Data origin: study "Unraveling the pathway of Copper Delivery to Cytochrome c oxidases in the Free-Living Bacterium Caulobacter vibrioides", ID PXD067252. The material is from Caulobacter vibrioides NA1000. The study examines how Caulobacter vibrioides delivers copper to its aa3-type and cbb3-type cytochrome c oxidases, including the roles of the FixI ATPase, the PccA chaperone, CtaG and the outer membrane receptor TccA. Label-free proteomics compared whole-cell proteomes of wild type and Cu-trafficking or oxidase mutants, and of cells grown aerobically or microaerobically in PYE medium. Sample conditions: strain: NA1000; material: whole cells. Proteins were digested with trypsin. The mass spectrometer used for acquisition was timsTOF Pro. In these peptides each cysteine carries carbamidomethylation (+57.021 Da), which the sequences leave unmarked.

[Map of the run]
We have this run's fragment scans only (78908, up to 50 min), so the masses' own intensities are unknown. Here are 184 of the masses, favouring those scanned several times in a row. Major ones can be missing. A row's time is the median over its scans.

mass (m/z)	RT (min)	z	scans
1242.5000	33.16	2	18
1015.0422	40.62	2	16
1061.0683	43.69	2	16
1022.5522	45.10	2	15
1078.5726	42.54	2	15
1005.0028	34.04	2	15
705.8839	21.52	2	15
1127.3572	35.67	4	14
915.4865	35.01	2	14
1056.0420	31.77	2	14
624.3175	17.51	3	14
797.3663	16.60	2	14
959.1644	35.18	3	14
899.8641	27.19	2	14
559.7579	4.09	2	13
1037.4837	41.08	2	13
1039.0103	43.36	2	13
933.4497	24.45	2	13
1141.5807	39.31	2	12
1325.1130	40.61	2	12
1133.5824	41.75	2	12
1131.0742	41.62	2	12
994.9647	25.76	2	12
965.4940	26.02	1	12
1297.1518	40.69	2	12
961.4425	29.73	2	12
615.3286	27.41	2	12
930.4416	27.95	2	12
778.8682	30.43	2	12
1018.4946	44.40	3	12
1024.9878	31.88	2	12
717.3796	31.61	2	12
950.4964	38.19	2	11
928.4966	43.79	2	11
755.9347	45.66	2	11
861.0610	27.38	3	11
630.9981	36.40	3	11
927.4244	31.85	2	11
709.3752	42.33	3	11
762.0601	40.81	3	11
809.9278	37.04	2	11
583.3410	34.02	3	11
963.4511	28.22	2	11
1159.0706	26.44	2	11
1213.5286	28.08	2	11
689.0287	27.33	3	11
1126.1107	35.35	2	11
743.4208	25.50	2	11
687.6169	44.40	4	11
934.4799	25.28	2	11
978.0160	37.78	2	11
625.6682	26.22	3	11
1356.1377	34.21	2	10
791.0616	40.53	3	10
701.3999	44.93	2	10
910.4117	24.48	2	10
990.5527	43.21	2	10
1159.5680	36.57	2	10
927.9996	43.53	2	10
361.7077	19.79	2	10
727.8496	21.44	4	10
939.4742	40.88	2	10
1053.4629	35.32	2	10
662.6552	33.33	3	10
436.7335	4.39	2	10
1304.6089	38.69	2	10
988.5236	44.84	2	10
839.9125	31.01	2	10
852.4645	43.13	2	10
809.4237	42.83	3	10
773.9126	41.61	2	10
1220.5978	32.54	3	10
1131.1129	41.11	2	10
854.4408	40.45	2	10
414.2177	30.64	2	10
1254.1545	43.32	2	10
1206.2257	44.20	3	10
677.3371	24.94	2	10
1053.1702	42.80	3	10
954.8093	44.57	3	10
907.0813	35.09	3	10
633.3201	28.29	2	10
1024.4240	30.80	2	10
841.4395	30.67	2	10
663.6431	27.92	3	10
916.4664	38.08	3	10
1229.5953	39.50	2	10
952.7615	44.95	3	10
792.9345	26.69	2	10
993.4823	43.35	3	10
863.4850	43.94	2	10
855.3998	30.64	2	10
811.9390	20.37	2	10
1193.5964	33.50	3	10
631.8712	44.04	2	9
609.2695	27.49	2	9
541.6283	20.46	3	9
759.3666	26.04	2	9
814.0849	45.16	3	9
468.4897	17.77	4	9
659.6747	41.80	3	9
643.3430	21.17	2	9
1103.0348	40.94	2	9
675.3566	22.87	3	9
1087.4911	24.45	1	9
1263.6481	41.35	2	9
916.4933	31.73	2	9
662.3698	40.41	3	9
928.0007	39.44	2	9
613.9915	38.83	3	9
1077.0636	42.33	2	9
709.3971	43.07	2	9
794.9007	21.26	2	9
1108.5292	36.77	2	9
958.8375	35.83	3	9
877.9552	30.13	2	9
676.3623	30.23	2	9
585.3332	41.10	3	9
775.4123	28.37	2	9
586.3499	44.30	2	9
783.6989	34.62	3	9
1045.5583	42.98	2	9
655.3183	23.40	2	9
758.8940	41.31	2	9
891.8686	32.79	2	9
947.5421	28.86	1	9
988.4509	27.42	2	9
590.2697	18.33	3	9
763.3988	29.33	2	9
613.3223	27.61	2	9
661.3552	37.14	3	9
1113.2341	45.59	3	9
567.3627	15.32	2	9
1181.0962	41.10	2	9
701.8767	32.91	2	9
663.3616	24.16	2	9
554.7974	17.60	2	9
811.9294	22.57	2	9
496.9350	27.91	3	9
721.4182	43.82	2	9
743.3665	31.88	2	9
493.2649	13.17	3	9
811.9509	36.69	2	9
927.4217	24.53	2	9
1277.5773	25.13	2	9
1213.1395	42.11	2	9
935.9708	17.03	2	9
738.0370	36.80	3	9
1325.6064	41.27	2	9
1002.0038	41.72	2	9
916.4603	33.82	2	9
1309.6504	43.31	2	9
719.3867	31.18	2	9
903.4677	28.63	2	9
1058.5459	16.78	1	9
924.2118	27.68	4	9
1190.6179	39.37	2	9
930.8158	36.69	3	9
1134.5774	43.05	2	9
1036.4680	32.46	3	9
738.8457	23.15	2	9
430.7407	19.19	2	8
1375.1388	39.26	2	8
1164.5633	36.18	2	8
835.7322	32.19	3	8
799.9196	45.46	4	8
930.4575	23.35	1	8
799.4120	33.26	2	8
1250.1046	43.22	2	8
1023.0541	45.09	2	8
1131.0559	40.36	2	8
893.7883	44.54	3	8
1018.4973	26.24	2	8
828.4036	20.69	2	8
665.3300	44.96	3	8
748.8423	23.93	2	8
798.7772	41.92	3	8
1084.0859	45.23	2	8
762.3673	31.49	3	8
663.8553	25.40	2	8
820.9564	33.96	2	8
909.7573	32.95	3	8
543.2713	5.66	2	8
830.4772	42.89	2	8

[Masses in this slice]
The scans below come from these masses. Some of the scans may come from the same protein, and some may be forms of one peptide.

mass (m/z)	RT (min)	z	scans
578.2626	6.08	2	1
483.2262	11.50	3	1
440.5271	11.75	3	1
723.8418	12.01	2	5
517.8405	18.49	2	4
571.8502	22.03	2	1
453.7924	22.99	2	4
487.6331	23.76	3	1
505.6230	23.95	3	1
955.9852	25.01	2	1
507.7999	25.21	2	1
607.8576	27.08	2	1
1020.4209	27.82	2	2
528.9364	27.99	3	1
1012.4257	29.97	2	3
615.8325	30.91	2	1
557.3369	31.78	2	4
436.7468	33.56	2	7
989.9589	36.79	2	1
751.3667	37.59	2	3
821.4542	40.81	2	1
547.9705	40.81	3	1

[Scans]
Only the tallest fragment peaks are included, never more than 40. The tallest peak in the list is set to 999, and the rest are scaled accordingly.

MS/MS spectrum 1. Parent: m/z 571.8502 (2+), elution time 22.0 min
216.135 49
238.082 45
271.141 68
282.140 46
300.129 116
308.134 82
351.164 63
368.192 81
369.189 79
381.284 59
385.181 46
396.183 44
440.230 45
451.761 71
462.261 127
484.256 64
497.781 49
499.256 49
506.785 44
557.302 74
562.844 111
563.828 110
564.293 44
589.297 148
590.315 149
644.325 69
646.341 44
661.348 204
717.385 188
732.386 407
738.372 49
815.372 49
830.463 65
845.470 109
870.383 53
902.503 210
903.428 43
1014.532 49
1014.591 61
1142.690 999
Peptide call: KLALKDEIGR - probable
From: Conserved coiled-coil domain protein (CCNA_03397, A0A0H3CBH5)
Fragment ions:
216.135 49 none
238.082 45 none
271.141 68 none
282.140 46 none
300.129 116 none
308.134 82 none
351.164 63 none
368.192 81 none
369.189 79 none
381.284 59 none
385.181 46 none
396.183 44 none
440.230 45 none
451.761 71 none
462.261 127 none
484.256 64 none
497.781 49 none
499.256 49 none
506.785 44 none
557.302 74 none
562.844 111 parent-H2O^2+
563.828 110 none
564.293 44 none
589.297 148 y5
590.315 149 none
644.325 69 none
646.341 44 none
661.348 204 none
717.385 188 y6
732.386 407 none
738.372 49 none
815.372 49 none
830.463 65 y7
845.470 109 none
870.383 53 none
902.503 210 none
903.428 43 none
1014.532 49 none
1014.591 61 y9
1142.690 999 parent
Probably co-isolated: GGQGLAAQDLSK (2+), giving 300.13 b4; 590.32 y5; 661.35 y6; 732.39 y7; 845.47 y8

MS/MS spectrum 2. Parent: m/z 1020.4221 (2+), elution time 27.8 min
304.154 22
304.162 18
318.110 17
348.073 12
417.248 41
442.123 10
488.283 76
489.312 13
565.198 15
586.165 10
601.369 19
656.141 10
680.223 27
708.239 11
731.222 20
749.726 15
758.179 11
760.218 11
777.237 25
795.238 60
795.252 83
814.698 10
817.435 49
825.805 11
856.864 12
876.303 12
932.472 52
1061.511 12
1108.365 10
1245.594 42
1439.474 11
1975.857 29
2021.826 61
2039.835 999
Peptide call: TSM(ox)NDDDPSEDTDIAIER - secure
From: Conserved coiled-coil domain protein (CCNA_03397, A0A0H3CBH5)
Fragment ions:
304.154 22 none
304.162 18 y2
318.110 17 b3-H2O
348.073 12 none
417.248 41 y3
442.123 10 none
488.283 76 y4
489.312 13 none
565.198 15 b5
586.165 10 none
601.369 19 y5
656.141 10 none
680.223 27 b6
708.239 11 none
731.222 20 none
749.726 15 none
758.179 11 none
760.218 11 none
777.237 25 b7-H2O
795.238 60 none
795.252 83 b7
814.698 10 none
817.435 49 y7
825.805 11 none
856.864 12 none
876.303 12 none
932.472 52 y8
1061.511 12 y9
1108.365 10 b10
1245.594 42 y11
1439.474 11 b13
1975.857 29 none
2021.826 61 none
2039.835 999 parent

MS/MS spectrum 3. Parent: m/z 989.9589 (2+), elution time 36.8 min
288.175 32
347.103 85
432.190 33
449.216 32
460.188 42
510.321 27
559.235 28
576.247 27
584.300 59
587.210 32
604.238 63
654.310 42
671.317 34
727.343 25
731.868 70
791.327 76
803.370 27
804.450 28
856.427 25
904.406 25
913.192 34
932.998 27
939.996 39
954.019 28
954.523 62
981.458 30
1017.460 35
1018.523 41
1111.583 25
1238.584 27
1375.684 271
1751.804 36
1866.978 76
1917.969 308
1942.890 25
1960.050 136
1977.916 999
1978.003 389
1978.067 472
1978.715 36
Peptide call: CDALGSPPYSEIDGQLTR - probable
From: N-carbamoyl-L-amino acid hydrolase (CCNA_02686, A0A0H3CAG9)
Fragment ions:
288.175 32 none
347.103 85 b3
432.190 33 a4
449.216 32 none
460.188 42 b4
510.321 27 none
559.235 28 none
576.247 27 a6
584.300 59 none
587.210 32 none
604.238 63 b6
654.310 42 none
671.317 34 none
727.343 25 none
731.868 70 y13^2+
791.327 76 none
803.370 27 none
804.450 28 none
856.427 25 none
904.406 25 none
913.192 34 none
932.998 27 none
939.996 39 none
954.019 28 none
954.523 62 none
981.458 30 parent-NH3^2+
1017.460 35 none
1018.523 41 y9
1111.583 25 none
1238.584 27 none
1375.684 271 y12
1751.804 36 none
1866.978 76 none
1917.969 308 none
1942.890 25 none
1960.050 136 none
1977.916 999 none
1978.003 389 none
1978.067 472 none
1978.715 36 none

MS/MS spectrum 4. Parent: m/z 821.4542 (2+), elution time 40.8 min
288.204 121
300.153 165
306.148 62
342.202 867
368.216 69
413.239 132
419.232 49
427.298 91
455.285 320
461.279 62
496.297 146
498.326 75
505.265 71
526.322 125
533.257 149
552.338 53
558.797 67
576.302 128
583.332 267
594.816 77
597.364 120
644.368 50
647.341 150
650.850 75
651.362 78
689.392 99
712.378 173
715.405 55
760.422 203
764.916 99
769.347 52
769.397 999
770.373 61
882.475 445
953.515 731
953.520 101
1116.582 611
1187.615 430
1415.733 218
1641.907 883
Peptide call: LLDIAYALGESHALR - secure
From: TIGR02301 family protein (CCNA_03486, A0A0H3CF25)
Fragment ions:
288.204 121 y2
300.153 165 internal DIA
306.148 62 none
342.202 867 b3
368.216 69 none
413.239 132 internal LDIA
419.232 49 internal IAYA
427.298 91 none
455.285 320 b4
461.279 62 none
496.297 146 y4
498.326 75 a5
505.265 71 none
526.322 125 b5
533.257 149 none
552.338 53 none
558.797 67 y10^2+
576.302 128 none
583.332 267 y5
594.816 77 none
597.364 120 none
644.368 50 none
647.341 150 none
650.850 75 y12^2+
651.362 78 none
689.392 99 b6
712.378 173 y6
715.405 55 none
760.422 203 b7
764.916 99 y14^2+
769.347 52 none
769.397 999 y7
770.373 61 none
882.475 445 y8
953.515 731 y9
953.520 101 none
1116.582 611 y10
1187.615 430 y11
1415.733 218 y13
1641.907 883 none

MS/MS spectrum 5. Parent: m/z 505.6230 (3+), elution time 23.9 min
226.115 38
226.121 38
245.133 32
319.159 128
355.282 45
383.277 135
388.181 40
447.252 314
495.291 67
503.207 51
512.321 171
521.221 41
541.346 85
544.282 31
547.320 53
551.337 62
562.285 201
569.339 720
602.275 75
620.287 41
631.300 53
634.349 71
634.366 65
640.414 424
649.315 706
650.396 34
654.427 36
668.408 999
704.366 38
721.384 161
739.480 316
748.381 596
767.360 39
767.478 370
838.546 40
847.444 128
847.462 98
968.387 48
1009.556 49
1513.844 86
Peptide call: RILEGVVVSDKGDK - secure
From: Small ribosomal subunit protein uS17 (rpsQ, B8H4E3)
Fragment ions:
226.115 38 none
226.121 38 none
245.133 32 none
319.159 128 y3
355.282 45 a3
383.277 135 b3
388.181 40 internal SDKG
447.252 314 y4
495.291 67 b4-NH3
503.207 51 none
512.321 171 b4
521.221 41 none
541.346 85 a5
544.282 31 none
547.320 53 none
551.337 62 b5-H2O
562.285 201 y5
569.339 720 b5
602.275 75 none
620.287 41 none
631.300 53 y6-H2O
634.349 71 none
634.366 65 none
640.414 424 a6
649.315 706 y6
650.396 34 b6-H2O
654.427 36 none
668.408 999 b6
704.366 38 none
721.384 161 none
739.480 316 a7
748.381 596 y7
767.360 39 none
767.478 370 b7
838.546 40 none
847.444 128 y8
847.462 98 none
968.387 48 none
1009.556 49 none
1513.844 86 none

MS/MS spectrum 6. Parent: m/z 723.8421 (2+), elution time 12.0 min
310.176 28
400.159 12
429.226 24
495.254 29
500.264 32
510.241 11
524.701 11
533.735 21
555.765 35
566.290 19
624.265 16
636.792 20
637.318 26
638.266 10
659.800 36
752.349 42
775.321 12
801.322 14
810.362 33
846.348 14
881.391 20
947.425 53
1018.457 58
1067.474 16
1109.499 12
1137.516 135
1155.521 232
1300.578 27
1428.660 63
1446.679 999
Peptide call: KYHAHDEANAYK - secure
From: Small ribosomal subunit protein uS17 (rpsQ, B8H4E3)
Fragment ions:
310.176 28 y2
400.159 12 none
429.226 24 b3
495.254 29 y4
500.264 32 b4
510.241 11 none
524.701 11 none
533.735 21 b9^2+
555.765 35 none
566.290 19 y5
624.265 16 none
636.792 20 none
637.318 26 b5
638.266 10 none
659.800 36 y11^2+
752.349 42 b6
775.321 12 none
801.322 14 none
810.362 33 y7
846.348 14 none
881.391 20 b7
947.425 53 y8
1018.457 58 y9
1067.474 16 none
1109.499 12 none
1137.516 135 b10
1155.521 232 y10
1300.578 27 b11
1428.660 63 none
1446.679 999 parent

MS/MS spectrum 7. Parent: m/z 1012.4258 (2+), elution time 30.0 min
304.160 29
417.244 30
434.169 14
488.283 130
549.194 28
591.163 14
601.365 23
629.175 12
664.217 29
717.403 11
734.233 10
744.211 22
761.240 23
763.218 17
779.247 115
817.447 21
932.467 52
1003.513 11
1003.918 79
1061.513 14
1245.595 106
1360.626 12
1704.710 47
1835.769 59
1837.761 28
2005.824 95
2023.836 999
Relative to scan 2, this peptide measures about 15.99 Da lighter. The peaks in common include scan 2's y2, y3, y4, y5, y7, y8, y9 and y11. Shifted by that mass: that scan's b5 to 549.19, b6 to 664.22, b7 to 779.25.
Peptide call: TSMNDDDPSEDTDIAIER - secure
From: Conserved coiled-coil domain protein (CCNA_03397, A0A0H3CBH5)
Fragment ions:
304.160 29 y2
417.244 30 y3
434.169 14 b4
488.283 130 y4
549.194 28 b5
591.163 14 none
601.365 23 y5
629.175 12 none
664.217 29 b6
717.403 11 none
734.233 10 none
744.211 22 none
761.240 23 b7-H2O
763.218 17 none
779.247 115 b7
817.447 21 y7
932.467 52 y8
1003.513 11 none
1003.918 79 parent-NH3^2+
1061.513 14 y9
1245.595 106 y11
1360.626 12 y12
1704.710 47 y15
1835.769 59 y16
1837.761 28 none
2005.824 95 none
2023.836 999 parent

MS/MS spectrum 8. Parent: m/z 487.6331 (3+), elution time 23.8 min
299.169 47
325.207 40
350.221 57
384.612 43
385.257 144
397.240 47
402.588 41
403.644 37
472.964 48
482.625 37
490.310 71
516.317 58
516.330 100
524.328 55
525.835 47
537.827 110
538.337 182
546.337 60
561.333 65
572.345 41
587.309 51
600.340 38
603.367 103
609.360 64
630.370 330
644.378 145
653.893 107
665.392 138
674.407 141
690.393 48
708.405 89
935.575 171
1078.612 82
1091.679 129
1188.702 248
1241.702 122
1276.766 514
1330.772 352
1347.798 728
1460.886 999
Peptide call: LAANPLRPSRPLR - probable
From: N-carbamoyl-L-amino acid hydrolase (CCNA_02686, A0A0H3CAG9)
Fragment ions:
299.169 47 none
325.207 40 none
350.221 57 none
384.612 43 none
385.257 144 y3
397.240 47 none
402.588 41 none
403.644 37 none
472.964 48 none
482.625 37 none
490.310 71 none
516.317 58 none
516.330 100 none
524.328 55 y4-NH3
525.835 47 none
537.827 110 y9-NH3^2+
538.337 182 none
546.337 60 y9^2+
561.333 65 none
572.345 41 none
587.309 51 none
600.340 38 none
603.367 103 y10^2+
609.360 64 none
630.370 330 y11-NH3^2+
644.378 145 none
653.893 107 none
665.392 138 y12-H2O^2+
674.407 141 y12^2+
690.393 48 none
708.405 89 none
935.575 171 none
1078.612 82 none
1091.679 129 y9
1188.702 248 y10-NH3
1241.702 122 none
1276.766 514 y11
1330.772 352 y12-NH3
1347.798 728 y12
1460.886 999 parent

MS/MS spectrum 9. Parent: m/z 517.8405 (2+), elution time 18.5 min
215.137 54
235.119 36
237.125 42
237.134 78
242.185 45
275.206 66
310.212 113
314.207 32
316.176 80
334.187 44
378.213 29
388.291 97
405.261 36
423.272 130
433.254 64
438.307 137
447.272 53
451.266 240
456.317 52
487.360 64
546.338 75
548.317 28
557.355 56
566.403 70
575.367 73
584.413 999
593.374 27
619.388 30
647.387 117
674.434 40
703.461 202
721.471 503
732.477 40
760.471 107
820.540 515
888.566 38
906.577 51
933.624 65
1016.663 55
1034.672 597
Peptide call: TIVHPVLKK - secure
From: Small ribosomal subunit protein uS17 (rpsQ, B8H4E3)
Fragment ions:
215.137 54 b2
235.119 36 internal HP
237.125 42 none
237.134 78 internal VH
242.185 45 internal LK
275.206 66 y2
310.212 113 internal PVL
314.207 32 b3
316.176 80 none
334.187 44 internal VHP
378.213 29 none
388.291 97 y3
405.261 36 none
423.272 130 a4
433.254 64 b4-H2O
438.307 137 internal PVLK
447.272 53 internal IVHP
451.266 240 b4
456.317 52 none
487.360 64 y4
546.338 75 none
548.317 28 b5
557.355 56 none
566.403 70 none
575.367 73 none
584.413 999 y5
593.374 27 none
619.388 30 a6
647.387 117 b6
674.434 40 none
703.461 202 none
721.471 503 y6
732.477 40 a7
760.471 107 b7
820.540 515 y7
888.566 38 b8
906.577 51 none
933.624 65 y8
1016.663 55 none
1034.672 597 parent

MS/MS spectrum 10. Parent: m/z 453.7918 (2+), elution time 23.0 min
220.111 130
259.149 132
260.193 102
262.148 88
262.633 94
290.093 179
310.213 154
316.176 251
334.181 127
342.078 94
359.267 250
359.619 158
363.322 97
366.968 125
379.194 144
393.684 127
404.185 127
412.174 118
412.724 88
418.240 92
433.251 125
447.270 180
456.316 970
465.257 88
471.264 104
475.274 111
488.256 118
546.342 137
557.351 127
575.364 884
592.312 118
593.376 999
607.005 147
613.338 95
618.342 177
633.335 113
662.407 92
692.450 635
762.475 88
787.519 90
Against scan 9, the neutral mass is about 128.10 Da lighter. Moved by the same mass: that scan's y3 to 260.19 (y2 here), y4 to 359.27 (y3 here), y5 to 456.32 (y4 here), y6 to 593.38 (y5 here), y7 to 692.45 (y6 here).
Peptide call: TIVHPVLK - secure
From: Small ribosomal subunit protein uS17 (rpsQ, B8H4E3)
Fragment ions:
220.111 130 none
259.149 132 none
260.193 102 y2
262.148 88 none
262.633 94 none
290.093 179 none
310.213 154 internal PVL
316.176 251 none
334.181 127 none
342.078 94 none
359.267 250 y3
359.619 158 none
363.322 97 none
366.968 125 none
379.194 144 none
393.684 127 none
404.185 127 none
412.174 118 none
412.724 88 none
418.240 92 none
433.251 125 b4-H2O
447.270 180 internal IVHP
456.316 970 y4
465.257 88 none
471.264 104 none
475.274 111 none
488.256 118 none
546.342 137 none
557.351 127 none
575.364 884 none
592.312 118 none
593.376 999 y5
607.005 147 none
613.338 95 none
618.342 177 none
633.335 113 none
662.407 92 none
692.450 635 y6
762.475 88 none
787.519 90 none

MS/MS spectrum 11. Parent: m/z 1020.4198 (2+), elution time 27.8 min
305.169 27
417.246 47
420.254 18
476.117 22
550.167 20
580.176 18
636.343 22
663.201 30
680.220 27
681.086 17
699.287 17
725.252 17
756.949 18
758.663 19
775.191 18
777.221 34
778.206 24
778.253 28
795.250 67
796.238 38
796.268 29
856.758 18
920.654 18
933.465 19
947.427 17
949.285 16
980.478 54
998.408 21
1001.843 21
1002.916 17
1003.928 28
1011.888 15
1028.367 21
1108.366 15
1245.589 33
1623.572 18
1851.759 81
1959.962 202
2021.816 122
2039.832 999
The same precursor as scan 2 and at about the same time. The peaks in common include that scan's b6, b7, b10, y3 and y11.
Peptide call: TSM(ox)NDDDPSEDTDIAIER - probable
From: Conserved coiled-coil domain protein (CCNA_03397, A0A0H3CBH5)
Fragment ions:
305.169 27 none
417.246 47 y3
420.254 18 none
476.117 22 none
550.167 20 none
580.176 18 none
636.343 22 none
663.201 30 b6-NH3
680.220 27 b6
681.086 17 none
699.287 17 none
725.252 17 none
756.949 18 none
758.663 19 none
775.191 18 none
777.221 34 b7-H2O
778.206 24 b7-NH3
778.253 28 none
795.250 67 b7
796.238 38 none
796.268 29 none
856.758 18 none
920.654 18 none
933.465 19 none
947.427 17 none
949.285 16 none
980.478 54 none
998.408 21 none
1001.843 21 none
1002.916 17 none
1003.928 28 none
1011.888 15 parent-NH3^2+
1028.367 21 none
1108.366 15 b10
1245.589 33 y11
1623.572 18 b15
1851.759 81 y16
1959.962 202 none
2021.816 122 none
2039.832 999 parent

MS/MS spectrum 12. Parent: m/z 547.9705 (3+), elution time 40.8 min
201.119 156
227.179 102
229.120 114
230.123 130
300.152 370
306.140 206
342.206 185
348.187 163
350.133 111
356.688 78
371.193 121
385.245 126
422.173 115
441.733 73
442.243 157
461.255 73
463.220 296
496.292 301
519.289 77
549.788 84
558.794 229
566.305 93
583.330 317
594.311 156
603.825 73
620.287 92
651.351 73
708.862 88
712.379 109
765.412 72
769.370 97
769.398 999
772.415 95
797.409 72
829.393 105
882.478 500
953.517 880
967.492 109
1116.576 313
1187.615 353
Same neutral mass as scan 4, in a different charge state and at about the same time. Shared peaks include that scan's y5, y6, y7, y8, y9, y10, y10^2+ and y11.
Peptide call: LLDIAYALGESHALR - secure
From: TIGR02301 family protein (CCNA_03486, A0A0H3CF25)
Fragment ions:
201.119 156 none
227.179 102 b2
229.120 114 internal LD
230.123 130 none
300.152 370 internal DIA
306.140 206 none
342.206 185 b3
348.187 163 none
350.133 111 none
356.688 78 y6^2+
371.193 121 internal ALGE
385.245 126 none
422.173 115 none
441.733 73 none
442.243 157 none
461.255 73 none
463.220 296 internal DIAY
496.292 301 y4
519.289 77 none
549.788 84 y10-H2O^2+
558.794 229 y10^2+
566.305 93 y5-NH3
583.330 317 y5
594.311 156 y11^2+
603.825 73 none
620.287 92 none
651.351 73 none
708.862 88 none
712.379 109 y6
765.412 72 none
769.370 97 none
769.398 999 y7
772.415 95 none
797.409 72 none
829.393 105 none
882.478 500 y8
953.517 880 y9
967.492 109 none
1116.576 313 y10
1187.615 353 y11

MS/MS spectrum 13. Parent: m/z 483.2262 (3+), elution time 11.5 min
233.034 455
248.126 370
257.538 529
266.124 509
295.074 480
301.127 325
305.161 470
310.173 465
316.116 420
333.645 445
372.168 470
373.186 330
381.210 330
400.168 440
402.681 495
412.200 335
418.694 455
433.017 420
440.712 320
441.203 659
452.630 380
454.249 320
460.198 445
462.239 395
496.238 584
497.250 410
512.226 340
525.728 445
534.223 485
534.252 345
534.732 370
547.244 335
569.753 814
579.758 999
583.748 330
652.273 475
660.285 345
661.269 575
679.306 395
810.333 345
Peptide call: KYHAHDEAN(deam)AYK - outside chance
From: Small ribosomal subunit protein uS17 (rpsQ, B8H4E3), if the peptide is right
Fragment ions:
233.034 455 none
248.126 370 none
257.538 529 none
266.124 509 none
295.074 480 none
301.127 325 none
305.161 470 none
310.173 465 y2
316.116 420 internal DEA
333.645 445 none
372.168 470 internal YHA
373.186 330 none
381.210 330 y3
400.168 440 none
402.681 495 none
412.200 335 b3-NH3
418.694 455 none
433.017 420 none
440.712 320 none
441.203 659 b7^2+
452.630 380 none
454.249 320 none
460.198 445 none
462.239 395 none
496.238 584 y4
497.250 410 none
512.226 340 none
525.728 445 b9-NH3^2+
534.223 485 b9^2+
534.252 345 none
534.732 370 none
547.244 335 none
569.753 814 b10^2+
579.758 999 none
583.748 330 none
652.273 475 none
660.285 345 y11^2+
661.269 575 none
679.306 395 y6-NH3
810.333 345 none

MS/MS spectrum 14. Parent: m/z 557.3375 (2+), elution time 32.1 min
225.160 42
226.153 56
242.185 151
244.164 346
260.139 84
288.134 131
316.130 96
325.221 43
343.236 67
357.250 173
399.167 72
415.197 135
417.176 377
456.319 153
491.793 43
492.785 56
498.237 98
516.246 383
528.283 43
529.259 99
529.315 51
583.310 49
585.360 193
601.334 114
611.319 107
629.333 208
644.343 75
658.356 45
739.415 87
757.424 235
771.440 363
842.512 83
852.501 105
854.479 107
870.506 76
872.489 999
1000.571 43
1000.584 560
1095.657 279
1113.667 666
Peptide call: LKTWEVLPK - secure
From: Small ribosomal subunit protein uS17 (rpsQ, B8H4E3)
Fragment ions:
225.160 42 b2-NH3
226.153 56 y2-H2O
242.185 151 b2
244.164 346 y2
260.139 84 internal TW-CO
288.134 131 internal TW
316.130 96 internal WE
325.221 43 b3-H2O
343.236 67 b3
357.250 173 y3
399.167 72 internal TWE-H2O
415.197 135 internal WEV
417.176 377 internal TWE
456.319 153 y4
491.793 43 y8-H2O^2+
492.785 56 none
498.237 98 none
516.246 383 internal TWEV
528.283 43 internal WEVL
529.259 99 none
529.315 51 b4
583.310 49 none
585.360 193 y5
601.334 114 none
611.319 107 none
629.333 208 none
644.343 75 none
658.356 45 b5
739.415 87 b6-H2O
757.424 235 b6
771.440 363 y6
842.512 83 a7
852.501 105 b7-H2O
854.479 107 y7-H2O
870.506 76 b7
872.489 999 y7
1000.571 43 none
1000.584 560 y8
1095.657 279 none
1113.667 666 parent

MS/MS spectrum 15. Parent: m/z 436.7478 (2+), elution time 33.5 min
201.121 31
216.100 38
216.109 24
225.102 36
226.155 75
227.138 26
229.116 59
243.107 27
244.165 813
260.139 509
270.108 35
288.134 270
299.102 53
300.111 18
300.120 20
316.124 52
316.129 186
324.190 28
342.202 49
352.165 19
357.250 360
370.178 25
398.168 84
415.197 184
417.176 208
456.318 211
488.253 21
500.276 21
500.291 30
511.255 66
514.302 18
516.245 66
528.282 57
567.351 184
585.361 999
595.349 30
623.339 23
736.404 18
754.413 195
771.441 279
Against scan 14, this peptide measures about 241.18 Da lighter. Shared peaks include that scan's y2, y3, y4, y5 and y6. Moved by the same mass: scan 14's b4 to 288.13 (b2 here), b5 to 417.18 (b3 here), b6 to 516.25 (b4 here).
Peptide call: TWEVLPK - secure
From: Small ribosomal subunit protein uS17 (rpsQ, B8H4E3)
Fragment ions:
201.121 31 none
216.100 38 none
216.109 24 none
225.102 36 none
226.155 75 y2-H2O
227.138 26 y2-NH3
229.116 59 internal EV
243.107 27 none
244.165 813 y2
260.139 509 a2
270.108 35 none
288.134 270 b2
299.102 53 none
300.111 18 none
300.120 20 none
316.124 52 none
316.129 186 internal WE
324.190 28 internal EVL-H2O
342.202 49 internal EVL
352.165 19 none
357.250 360 y3
370.178 25 none
398.168 84 none
415.197 184 internal WEV
417.176 208 b3
456.318 211 y4
488.253 21 a4
500.276 21 none
500.291 30 none
511.255 66 none
514.302 18 none
516.245 66 b4
528.282 57 internal WEVL
567.351 184 y5-H2O
585.361 999 y5
595.349 30 none
623.339 23 none
736.404 18 none
754.413 195 y6-NH3
771.441 279 y6

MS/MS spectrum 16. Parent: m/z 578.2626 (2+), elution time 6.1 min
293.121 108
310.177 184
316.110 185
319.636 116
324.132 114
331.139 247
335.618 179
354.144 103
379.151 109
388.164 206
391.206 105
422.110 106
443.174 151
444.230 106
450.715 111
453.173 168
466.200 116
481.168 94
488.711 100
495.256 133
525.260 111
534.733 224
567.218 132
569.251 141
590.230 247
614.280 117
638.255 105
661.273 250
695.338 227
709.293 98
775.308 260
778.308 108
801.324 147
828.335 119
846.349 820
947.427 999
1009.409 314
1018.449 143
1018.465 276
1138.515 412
Against scan 6, this peptide measures about 291.16 Da lighter. The peaks in common include that scan's y2, y4, y8 and y9. Moved by the same mass, divided by the ion's charge: scan 6's b7 to 590.23 (b5 here), b9^2+ to 388.16 (b7^2+ here), b10 to 846.35 (b8 here), b11 to 1009.41 (b9 here).
Peptide call: HAHDEANAYK - secure
From: Small ribosomal subunit protein uS17 (rpsQ, B8H4E3)
Fragment ions:
293.121 108 none
310.177 184 y2
316.110 185 none
319.636 116 none
324.132 114 internal AHD
331.139 247 b6^2+
335.618 179 none
354.144 103 none
379.151 109 b7-H2O^2+
388.164 206 b7^2+
391.206 105 none
422.110 106 none
443.174 151 b4-H2O
444.230 106 none
450.715 111 none
453.173 168 internal AHDE
466.200 116 none
481.168 94 none
488.711 100 none
495.256 133 y4
525.260 111 none
534.733 224 none
567.218 132 none
569.251 141 parent-H2O^2+
590.230 247 b5
614.280 117 none
638.255 105 none
661.273 250 b6
695.338 227 y6
709.293 98 none
775.308 260 b7
778.308 108 none
801.324 147 none
828.335 119 b8-H2O
846.349 820 b8
947.427 999 y8
1009.409 314 b9
1018.449 143 none
1018.465 276 y9
1138.515 412 none

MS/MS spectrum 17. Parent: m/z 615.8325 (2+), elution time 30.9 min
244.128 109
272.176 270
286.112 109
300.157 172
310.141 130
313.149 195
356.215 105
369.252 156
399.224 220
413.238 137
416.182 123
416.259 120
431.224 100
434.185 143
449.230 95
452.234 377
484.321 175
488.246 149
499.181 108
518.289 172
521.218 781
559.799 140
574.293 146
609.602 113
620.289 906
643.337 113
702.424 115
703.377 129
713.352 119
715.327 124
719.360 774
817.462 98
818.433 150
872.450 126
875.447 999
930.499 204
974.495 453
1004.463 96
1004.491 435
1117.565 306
Peptide call: ILEGVVVSDKGD - secure
From: Small ribosomal subunit protein uS17 (rpsQ, B8H4E3)
Fragment ions:
244.128 109 internal DK
272.176 270 none
286.112 109 none
300.157 172 internal LEG
310.141 130 none
313.149 195 none
356.215 105 b3
369.252 156 none
399.224 220 internal LEGV
413.238 137 b4
416.182 123 y4-H2O
416.259 120 none
431.224 100 none
434.185 143 y4
449.230 95 none
452.234 377 none
484.321 175 none
488.246 149 none
499.181 108 none
518.289 172 none
521.218 781 y5
559.799 140 none
574.293 146 none
609.602 113 none
620.289 906 y6
643.337 113 none
702.424 115 none
703.377 129 none
713.352 119 none
715.327 124 none
719.360 774 y7
817.462 98 none
818.433 150 y8
872.450 126 none
875.447 999 y9
930.499 204 none
974.495 453 none
1004.463 96 none
1004.491 435 y10
1117.565 306 y11

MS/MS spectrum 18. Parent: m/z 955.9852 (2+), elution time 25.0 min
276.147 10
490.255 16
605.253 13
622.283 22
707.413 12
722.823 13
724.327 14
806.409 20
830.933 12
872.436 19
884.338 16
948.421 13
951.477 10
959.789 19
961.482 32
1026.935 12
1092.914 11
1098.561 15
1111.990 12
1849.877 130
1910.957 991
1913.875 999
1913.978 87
Peptide call: LADLREDHKDLDDSIR - probable
From: Conserved coiled-coil domain protein (CCNA_03397, A0A0H3CBH5)
Fragment ions:
276.147 10 none
490.255 16 y4
605.253 13 none
622.283 22 none
707.413 12 none
722.823 13 none
724.327 14 none
806.409 20 y13^2+
830.933 12 none
872.436 19 none
884.338 16 none
948.421 13 none
951.477 10 none
959.789 19 none
961.482 32 y8
1026.935 12 none
1092.914 11 none
1098.561 15 y9
1111.990 12 none
1849.877 130 none
1910.957 991 parent
1913.875 999 none
1913.978 87 none

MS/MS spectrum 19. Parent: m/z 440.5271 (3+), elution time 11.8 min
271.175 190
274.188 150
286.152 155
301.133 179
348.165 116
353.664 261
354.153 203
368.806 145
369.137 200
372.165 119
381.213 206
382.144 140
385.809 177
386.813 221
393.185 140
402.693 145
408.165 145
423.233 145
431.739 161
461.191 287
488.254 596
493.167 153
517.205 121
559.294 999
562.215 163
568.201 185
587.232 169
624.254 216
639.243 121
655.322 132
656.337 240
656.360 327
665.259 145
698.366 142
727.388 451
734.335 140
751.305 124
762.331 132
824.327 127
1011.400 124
Peptide call: YHAHDEAN(deam)AYK - favoured
From: Small ribosomal subunit protein uS17 (rpsQ, B8H4E3), if the peptide is right
Fragment ions:
271.175 190 none
274.188 150 none
286.152 155 none
301.133 179 b2
348.165 116 none
353.664 261 none
354.153 203 b3-H2O
368.806 145 none
369.137 200 none
372.165 119 b3
381.213 206 y3
382.144 140 none
385.809 177 none
386.813 221 none
393.185 140 none
402.693 145 none
408.165 145 none
423.233 145 none
431.739 161 none
461.191 287 none
488.254 596 none
493.167 153 none
517.205 121 none
559.294 999 none
562.215 163 none
568.201 185 none
587.232 169 b10^2+
624.254 216 b5
639.243 121 none
655.322 132 none
656.337 240 none
656.360 327 none
665.259 145 none
698.366 142 none
727.388 451 none
734.335 140 none
751.305 124 none
762.331 132 none
824.327 127 b7
1011.400 124 none

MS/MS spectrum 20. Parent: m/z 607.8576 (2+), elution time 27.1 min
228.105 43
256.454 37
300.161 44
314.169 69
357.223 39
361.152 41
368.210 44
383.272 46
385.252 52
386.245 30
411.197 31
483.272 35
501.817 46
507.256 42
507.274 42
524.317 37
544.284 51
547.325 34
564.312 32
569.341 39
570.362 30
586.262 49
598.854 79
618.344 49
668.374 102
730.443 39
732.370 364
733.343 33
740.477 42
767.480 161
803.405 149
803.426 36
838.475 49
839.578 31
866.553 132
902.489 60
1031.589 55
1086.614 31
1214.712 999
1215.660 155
Compared with scan 5, the neutral mass is about 300.15 Da lighter. Recurring here: that scan's b3, b5 and b7.
Peptide call: RILEGVVVSDK - probable
From: Small ribosomal subunit protein uS17 (rpsQ, B8H4E3)
Fragment ions:
228.105 43 none
256.454 37 none
300.161 44 none
314.169 69 none
357.223 39 none
361.152 41 none
368.210 44 none
383.272 46 b3
385.252 52 none
386.245 30 none
411.197 31 none
483.272 35 none
501.817 46 none
507.256 42 none
507.274 42 none
524.317 37 none
544.284 51 none
547.325 34 none
564.312 32 none
569.341 39 b5
570.362 30 none
586.262 49 none
598.854 79 parent-H2O^2+
618.344 49 none
668.374 102 none
730.443 39 none
732.370 364 none
733.343 33 none
740.477 42 none
767.480 161 b7
803.405 149 none
803.426 36 none
838.475 49 none
839.578 31 none
866.553 132 b8
902.489 60 none
1031.589 55 none
1086.614 31 none
1214.712 999 parent
1215.660 155 none

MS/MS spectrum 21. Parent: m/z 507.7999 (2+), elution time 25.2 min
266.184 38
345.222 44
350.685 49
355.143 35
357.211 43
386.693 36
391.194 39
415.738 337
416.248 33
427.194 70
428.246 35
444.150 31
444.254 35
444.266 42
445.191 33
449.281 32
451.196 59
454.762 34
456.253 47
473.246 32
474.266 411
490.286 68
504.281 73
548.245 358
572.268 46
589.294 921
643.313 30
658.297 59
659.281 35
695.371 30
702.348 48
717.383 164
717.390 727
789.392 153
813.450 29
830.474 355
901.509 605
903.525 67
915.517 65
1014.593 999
Against scan 1, this peptide measures about 128.10 Da lighter. The peaks in common include that scan's y5, y6 and y7.
Peptide call: LALKDEIGR - secure
From: Conserved coiled-coil domain protein (CCNA_03397, A0A0H3CBH5)
Fragment ions:
266.184 38 none
345.222 44 y3
350.685 49 y6-NH3^2+
355.143 35 none
357.211 43 internal LKD
386.693 36 none
391.194 39 none
415.738 337 y7^2+
416.248 33 none
427.194 70 none
428.246 35 internal ALKD
444.150 31 none
444.254 35 none
444.266 42 none
445.191 33 none
449.281 32 none
451.196 59 none
454.762 34 none
456.253 47 y4-H2O
473.246 32 none
474.266 411 y4
490.286 68 none
504.281 73 none
548.245 358 none
572.268 46 y5-NH3
589.294 921 y5
643.313 30 none
658.297 59 none
659.281 35 none
695.371 30 none
702.348 48 none
717.383 164 none
717.390 727 y6
789.392 153 none
813.450 29 y7-NH3
830.474 355 y7
901.509 605 y8
903.525 67 none
915.517 65 none
1014.593 999 parent

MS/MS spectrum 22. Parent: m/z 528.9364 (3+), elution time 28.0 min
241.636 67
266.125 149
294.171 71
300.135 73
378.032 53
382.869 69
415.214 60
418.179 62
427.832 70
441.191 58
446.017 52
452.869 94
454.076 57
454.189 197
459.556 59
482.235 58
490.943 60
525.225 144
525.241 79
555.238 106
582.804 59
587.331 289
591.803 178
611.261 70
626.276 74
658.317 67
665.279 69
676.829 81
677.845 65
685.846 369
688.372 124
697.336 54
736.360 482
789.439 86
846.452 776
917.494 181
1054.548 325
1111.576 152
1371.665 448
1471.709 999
Peptide call: ITGMAGHAGTTPMALR - secure
From: N-carbamoyl-L-amino acid hydrolase (CCNA_02686, A0A0H3CAG9)
Fragment ions:
241.636 67 none
266.125 149 internal AGH
294.171 71 y5^2+
300.135 73 none
378.032 53 none
382.869 69 none
415.214 60 y8-NH3^2+
418.179 62 none
427.832 70 none
441.191 58 none
446.017 52 none
452.869 94 none
454.076 57 none
454.189 197 none
459.556 59 none
482.235 58 none
490.943 60 none
525.225 144 none
525.241 79 none
555.238 106 none
582.804 59 y12-H2O^2+
587.331 289 y5
591.803 178 y12^2+
611.261 70 none
626.276 74 none
658.317 67 none
665.279 69 none
676.829 81 y14-H2O^2+
677.845 65 none
685.846 369 y14^2+
688.372 124 y6
697.336 54 none
736.360 482 y15^2+
789.439 86 y7
846.452 776 y8
917.494 181 y9
1054.548 325 y10
1111.576 152 y11
1371.665 448 none
1471.709 999 y15

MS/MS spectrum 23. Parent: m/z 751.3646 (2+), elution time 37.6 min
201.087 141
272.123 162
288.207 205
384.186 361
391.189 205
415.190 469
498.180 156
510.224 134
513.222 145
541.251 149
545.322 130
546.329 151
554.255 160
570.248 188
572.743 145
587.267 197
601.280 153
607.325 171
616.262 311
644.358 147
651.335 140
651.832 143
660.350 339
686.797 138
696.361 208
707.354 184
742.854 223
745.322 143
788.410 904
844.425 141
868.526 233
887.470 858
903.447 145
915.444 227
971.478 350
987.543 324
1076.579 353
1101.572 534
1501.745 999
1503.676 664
Peptide call: AEAEDVVQDAWLR - secure
From: RNA polymerase sigma factor, SigJ family (CCNA_03375, A0A0H3CBF5)
Fragment ions:
201.087 141 b2
272.123 162 b3
288.207 205 y2
384.186 361 none
391.189 205 none
415.190 469 none
498.180 156 b5-H2O
510.224 134 none
513.222 145 none
541.251 149 none
545.322 130 y4
546.329 151 none
554.255 160 none
570.248 188 none
572.743 145 none
587.267 197 none
601.280 153 none
607.325 171 none
616.262 311 none
644.358 147 none
651.335 140 y11^2+
651.832 143 y11^2+ 13C
660.350 339 y5
686.797 138 none
696.361 208 none
707.354 184 none
742.854 223 parent-NH3^2+
745.322 143 none
788.410 904 y6
844.425 141 none
868.526 233 none
887.470 858 y7
903.447 145 none
915.444 227 none
971.478 350 none
987.543 324 none
1076.579 353 none
1101.572 534 y9
1501.745 999 parent
1503.676 664 none

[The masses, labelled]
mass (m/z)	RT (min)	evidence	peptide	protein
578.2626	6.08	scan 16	HAHDEANAYK	rpsQ
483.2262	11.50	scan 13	KYHAHDEAN(deam)AYK (only a guess)	rpsQ, if the peptide is right
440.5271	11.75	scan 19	YHAHDEAN(deam)AYK (uncertain)	rpsQ, if the peptide is right
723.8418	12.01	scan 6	KYHAHDEANAYK	rpsQ
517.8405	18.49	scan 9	TIVHPVLKK	rpsQ
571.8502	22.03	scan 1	KLALKDEIGR	Conserved coiled-coil domain protein (A0A0H3CBH5)
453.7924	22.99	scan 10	TIVHPVLK	rpsQ
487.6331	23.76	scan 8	LAANPLRPSRPLR	N-carbamoyl-L-amino acid hydrolase (A0A0H3CAG9)
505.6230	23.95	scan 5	RILEGVVVSDKGDK	rpsQ
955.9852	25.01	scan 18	LADLREDHKDLDDSIR	Conserved coiled-coil domain protein (A0A0H3CBH5)
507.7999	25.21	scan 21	LALKDEIGR	Conserved coiled-coil domain protein (A0A0H3CBH5)
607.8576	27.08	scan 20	RILEGVVVSDK	rpsQ
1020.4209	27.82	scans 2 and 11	TSM(ox)NDDDPSEDTDIAIER	Conserved coiled-coil domain protein (A0A0H3CBH5)
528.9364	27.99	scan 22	ITGMAGHAGTTPMALR	N-carbamoyl-L-amino acid hydrolase (A0A0H3CAG9)
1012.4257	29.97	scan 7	TSMNDDDPSEDTDIAIER	Conserved coiled-coil domain protein (A0A0H3CBH5)
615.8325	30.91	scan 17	ILEGVVVSDKGD	rpsQ
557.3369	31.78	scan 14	LKTWEVLPK	rpsQ
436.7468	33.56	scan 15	TWEVLPK	rpsQ
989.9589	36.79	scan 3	CDALGSPPYSEIDGQLTR	N-carbamoyl-L-amino acid hydrolase (A0A0H3CAG9)
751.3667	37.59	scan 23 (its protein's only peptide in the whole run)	AEAEDVVQDAWLR	RNA polymerase sigma factor, SigJ family (A0A0H3CBF5) (rests on one peptide)
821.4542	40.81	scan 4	LLDIAYALGESHALR	TIGR02301 family protein (A0A0H3CF25)
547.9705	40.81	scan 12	LLDIAYALGESHALR	TIGR02301 family protein (A0A0H3CF25)

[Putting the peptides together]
- Scans 1, 2, 7, 11, 18 and 21: 4 peptides of Conserved coiled-coil domain protein (CCNA_03397, A0A0H3CBH5). These scans cover residues 2-19, 21-36 and 56-65 of its 76 residues.
- Scans 3, 8 and 22: 3 peptides of N-carbamoyl-L-amino acid hydrolase (CCNA_02686, A0A0H3CAG9). These scans cover residues 15-32, 224-239 and 411-423 of its 427 residues.
- Scans 5, 6, 9, 10, 14, 15, 16, 17 and 20: 9 peptides of Small ribosomal subunit protein uS17 (rpsQ, B8H4E3). These scans cover residues 4-17, 26-34, 41-52 and 68-76 of its 79 residues. Scans 13 and 19 may belong here too.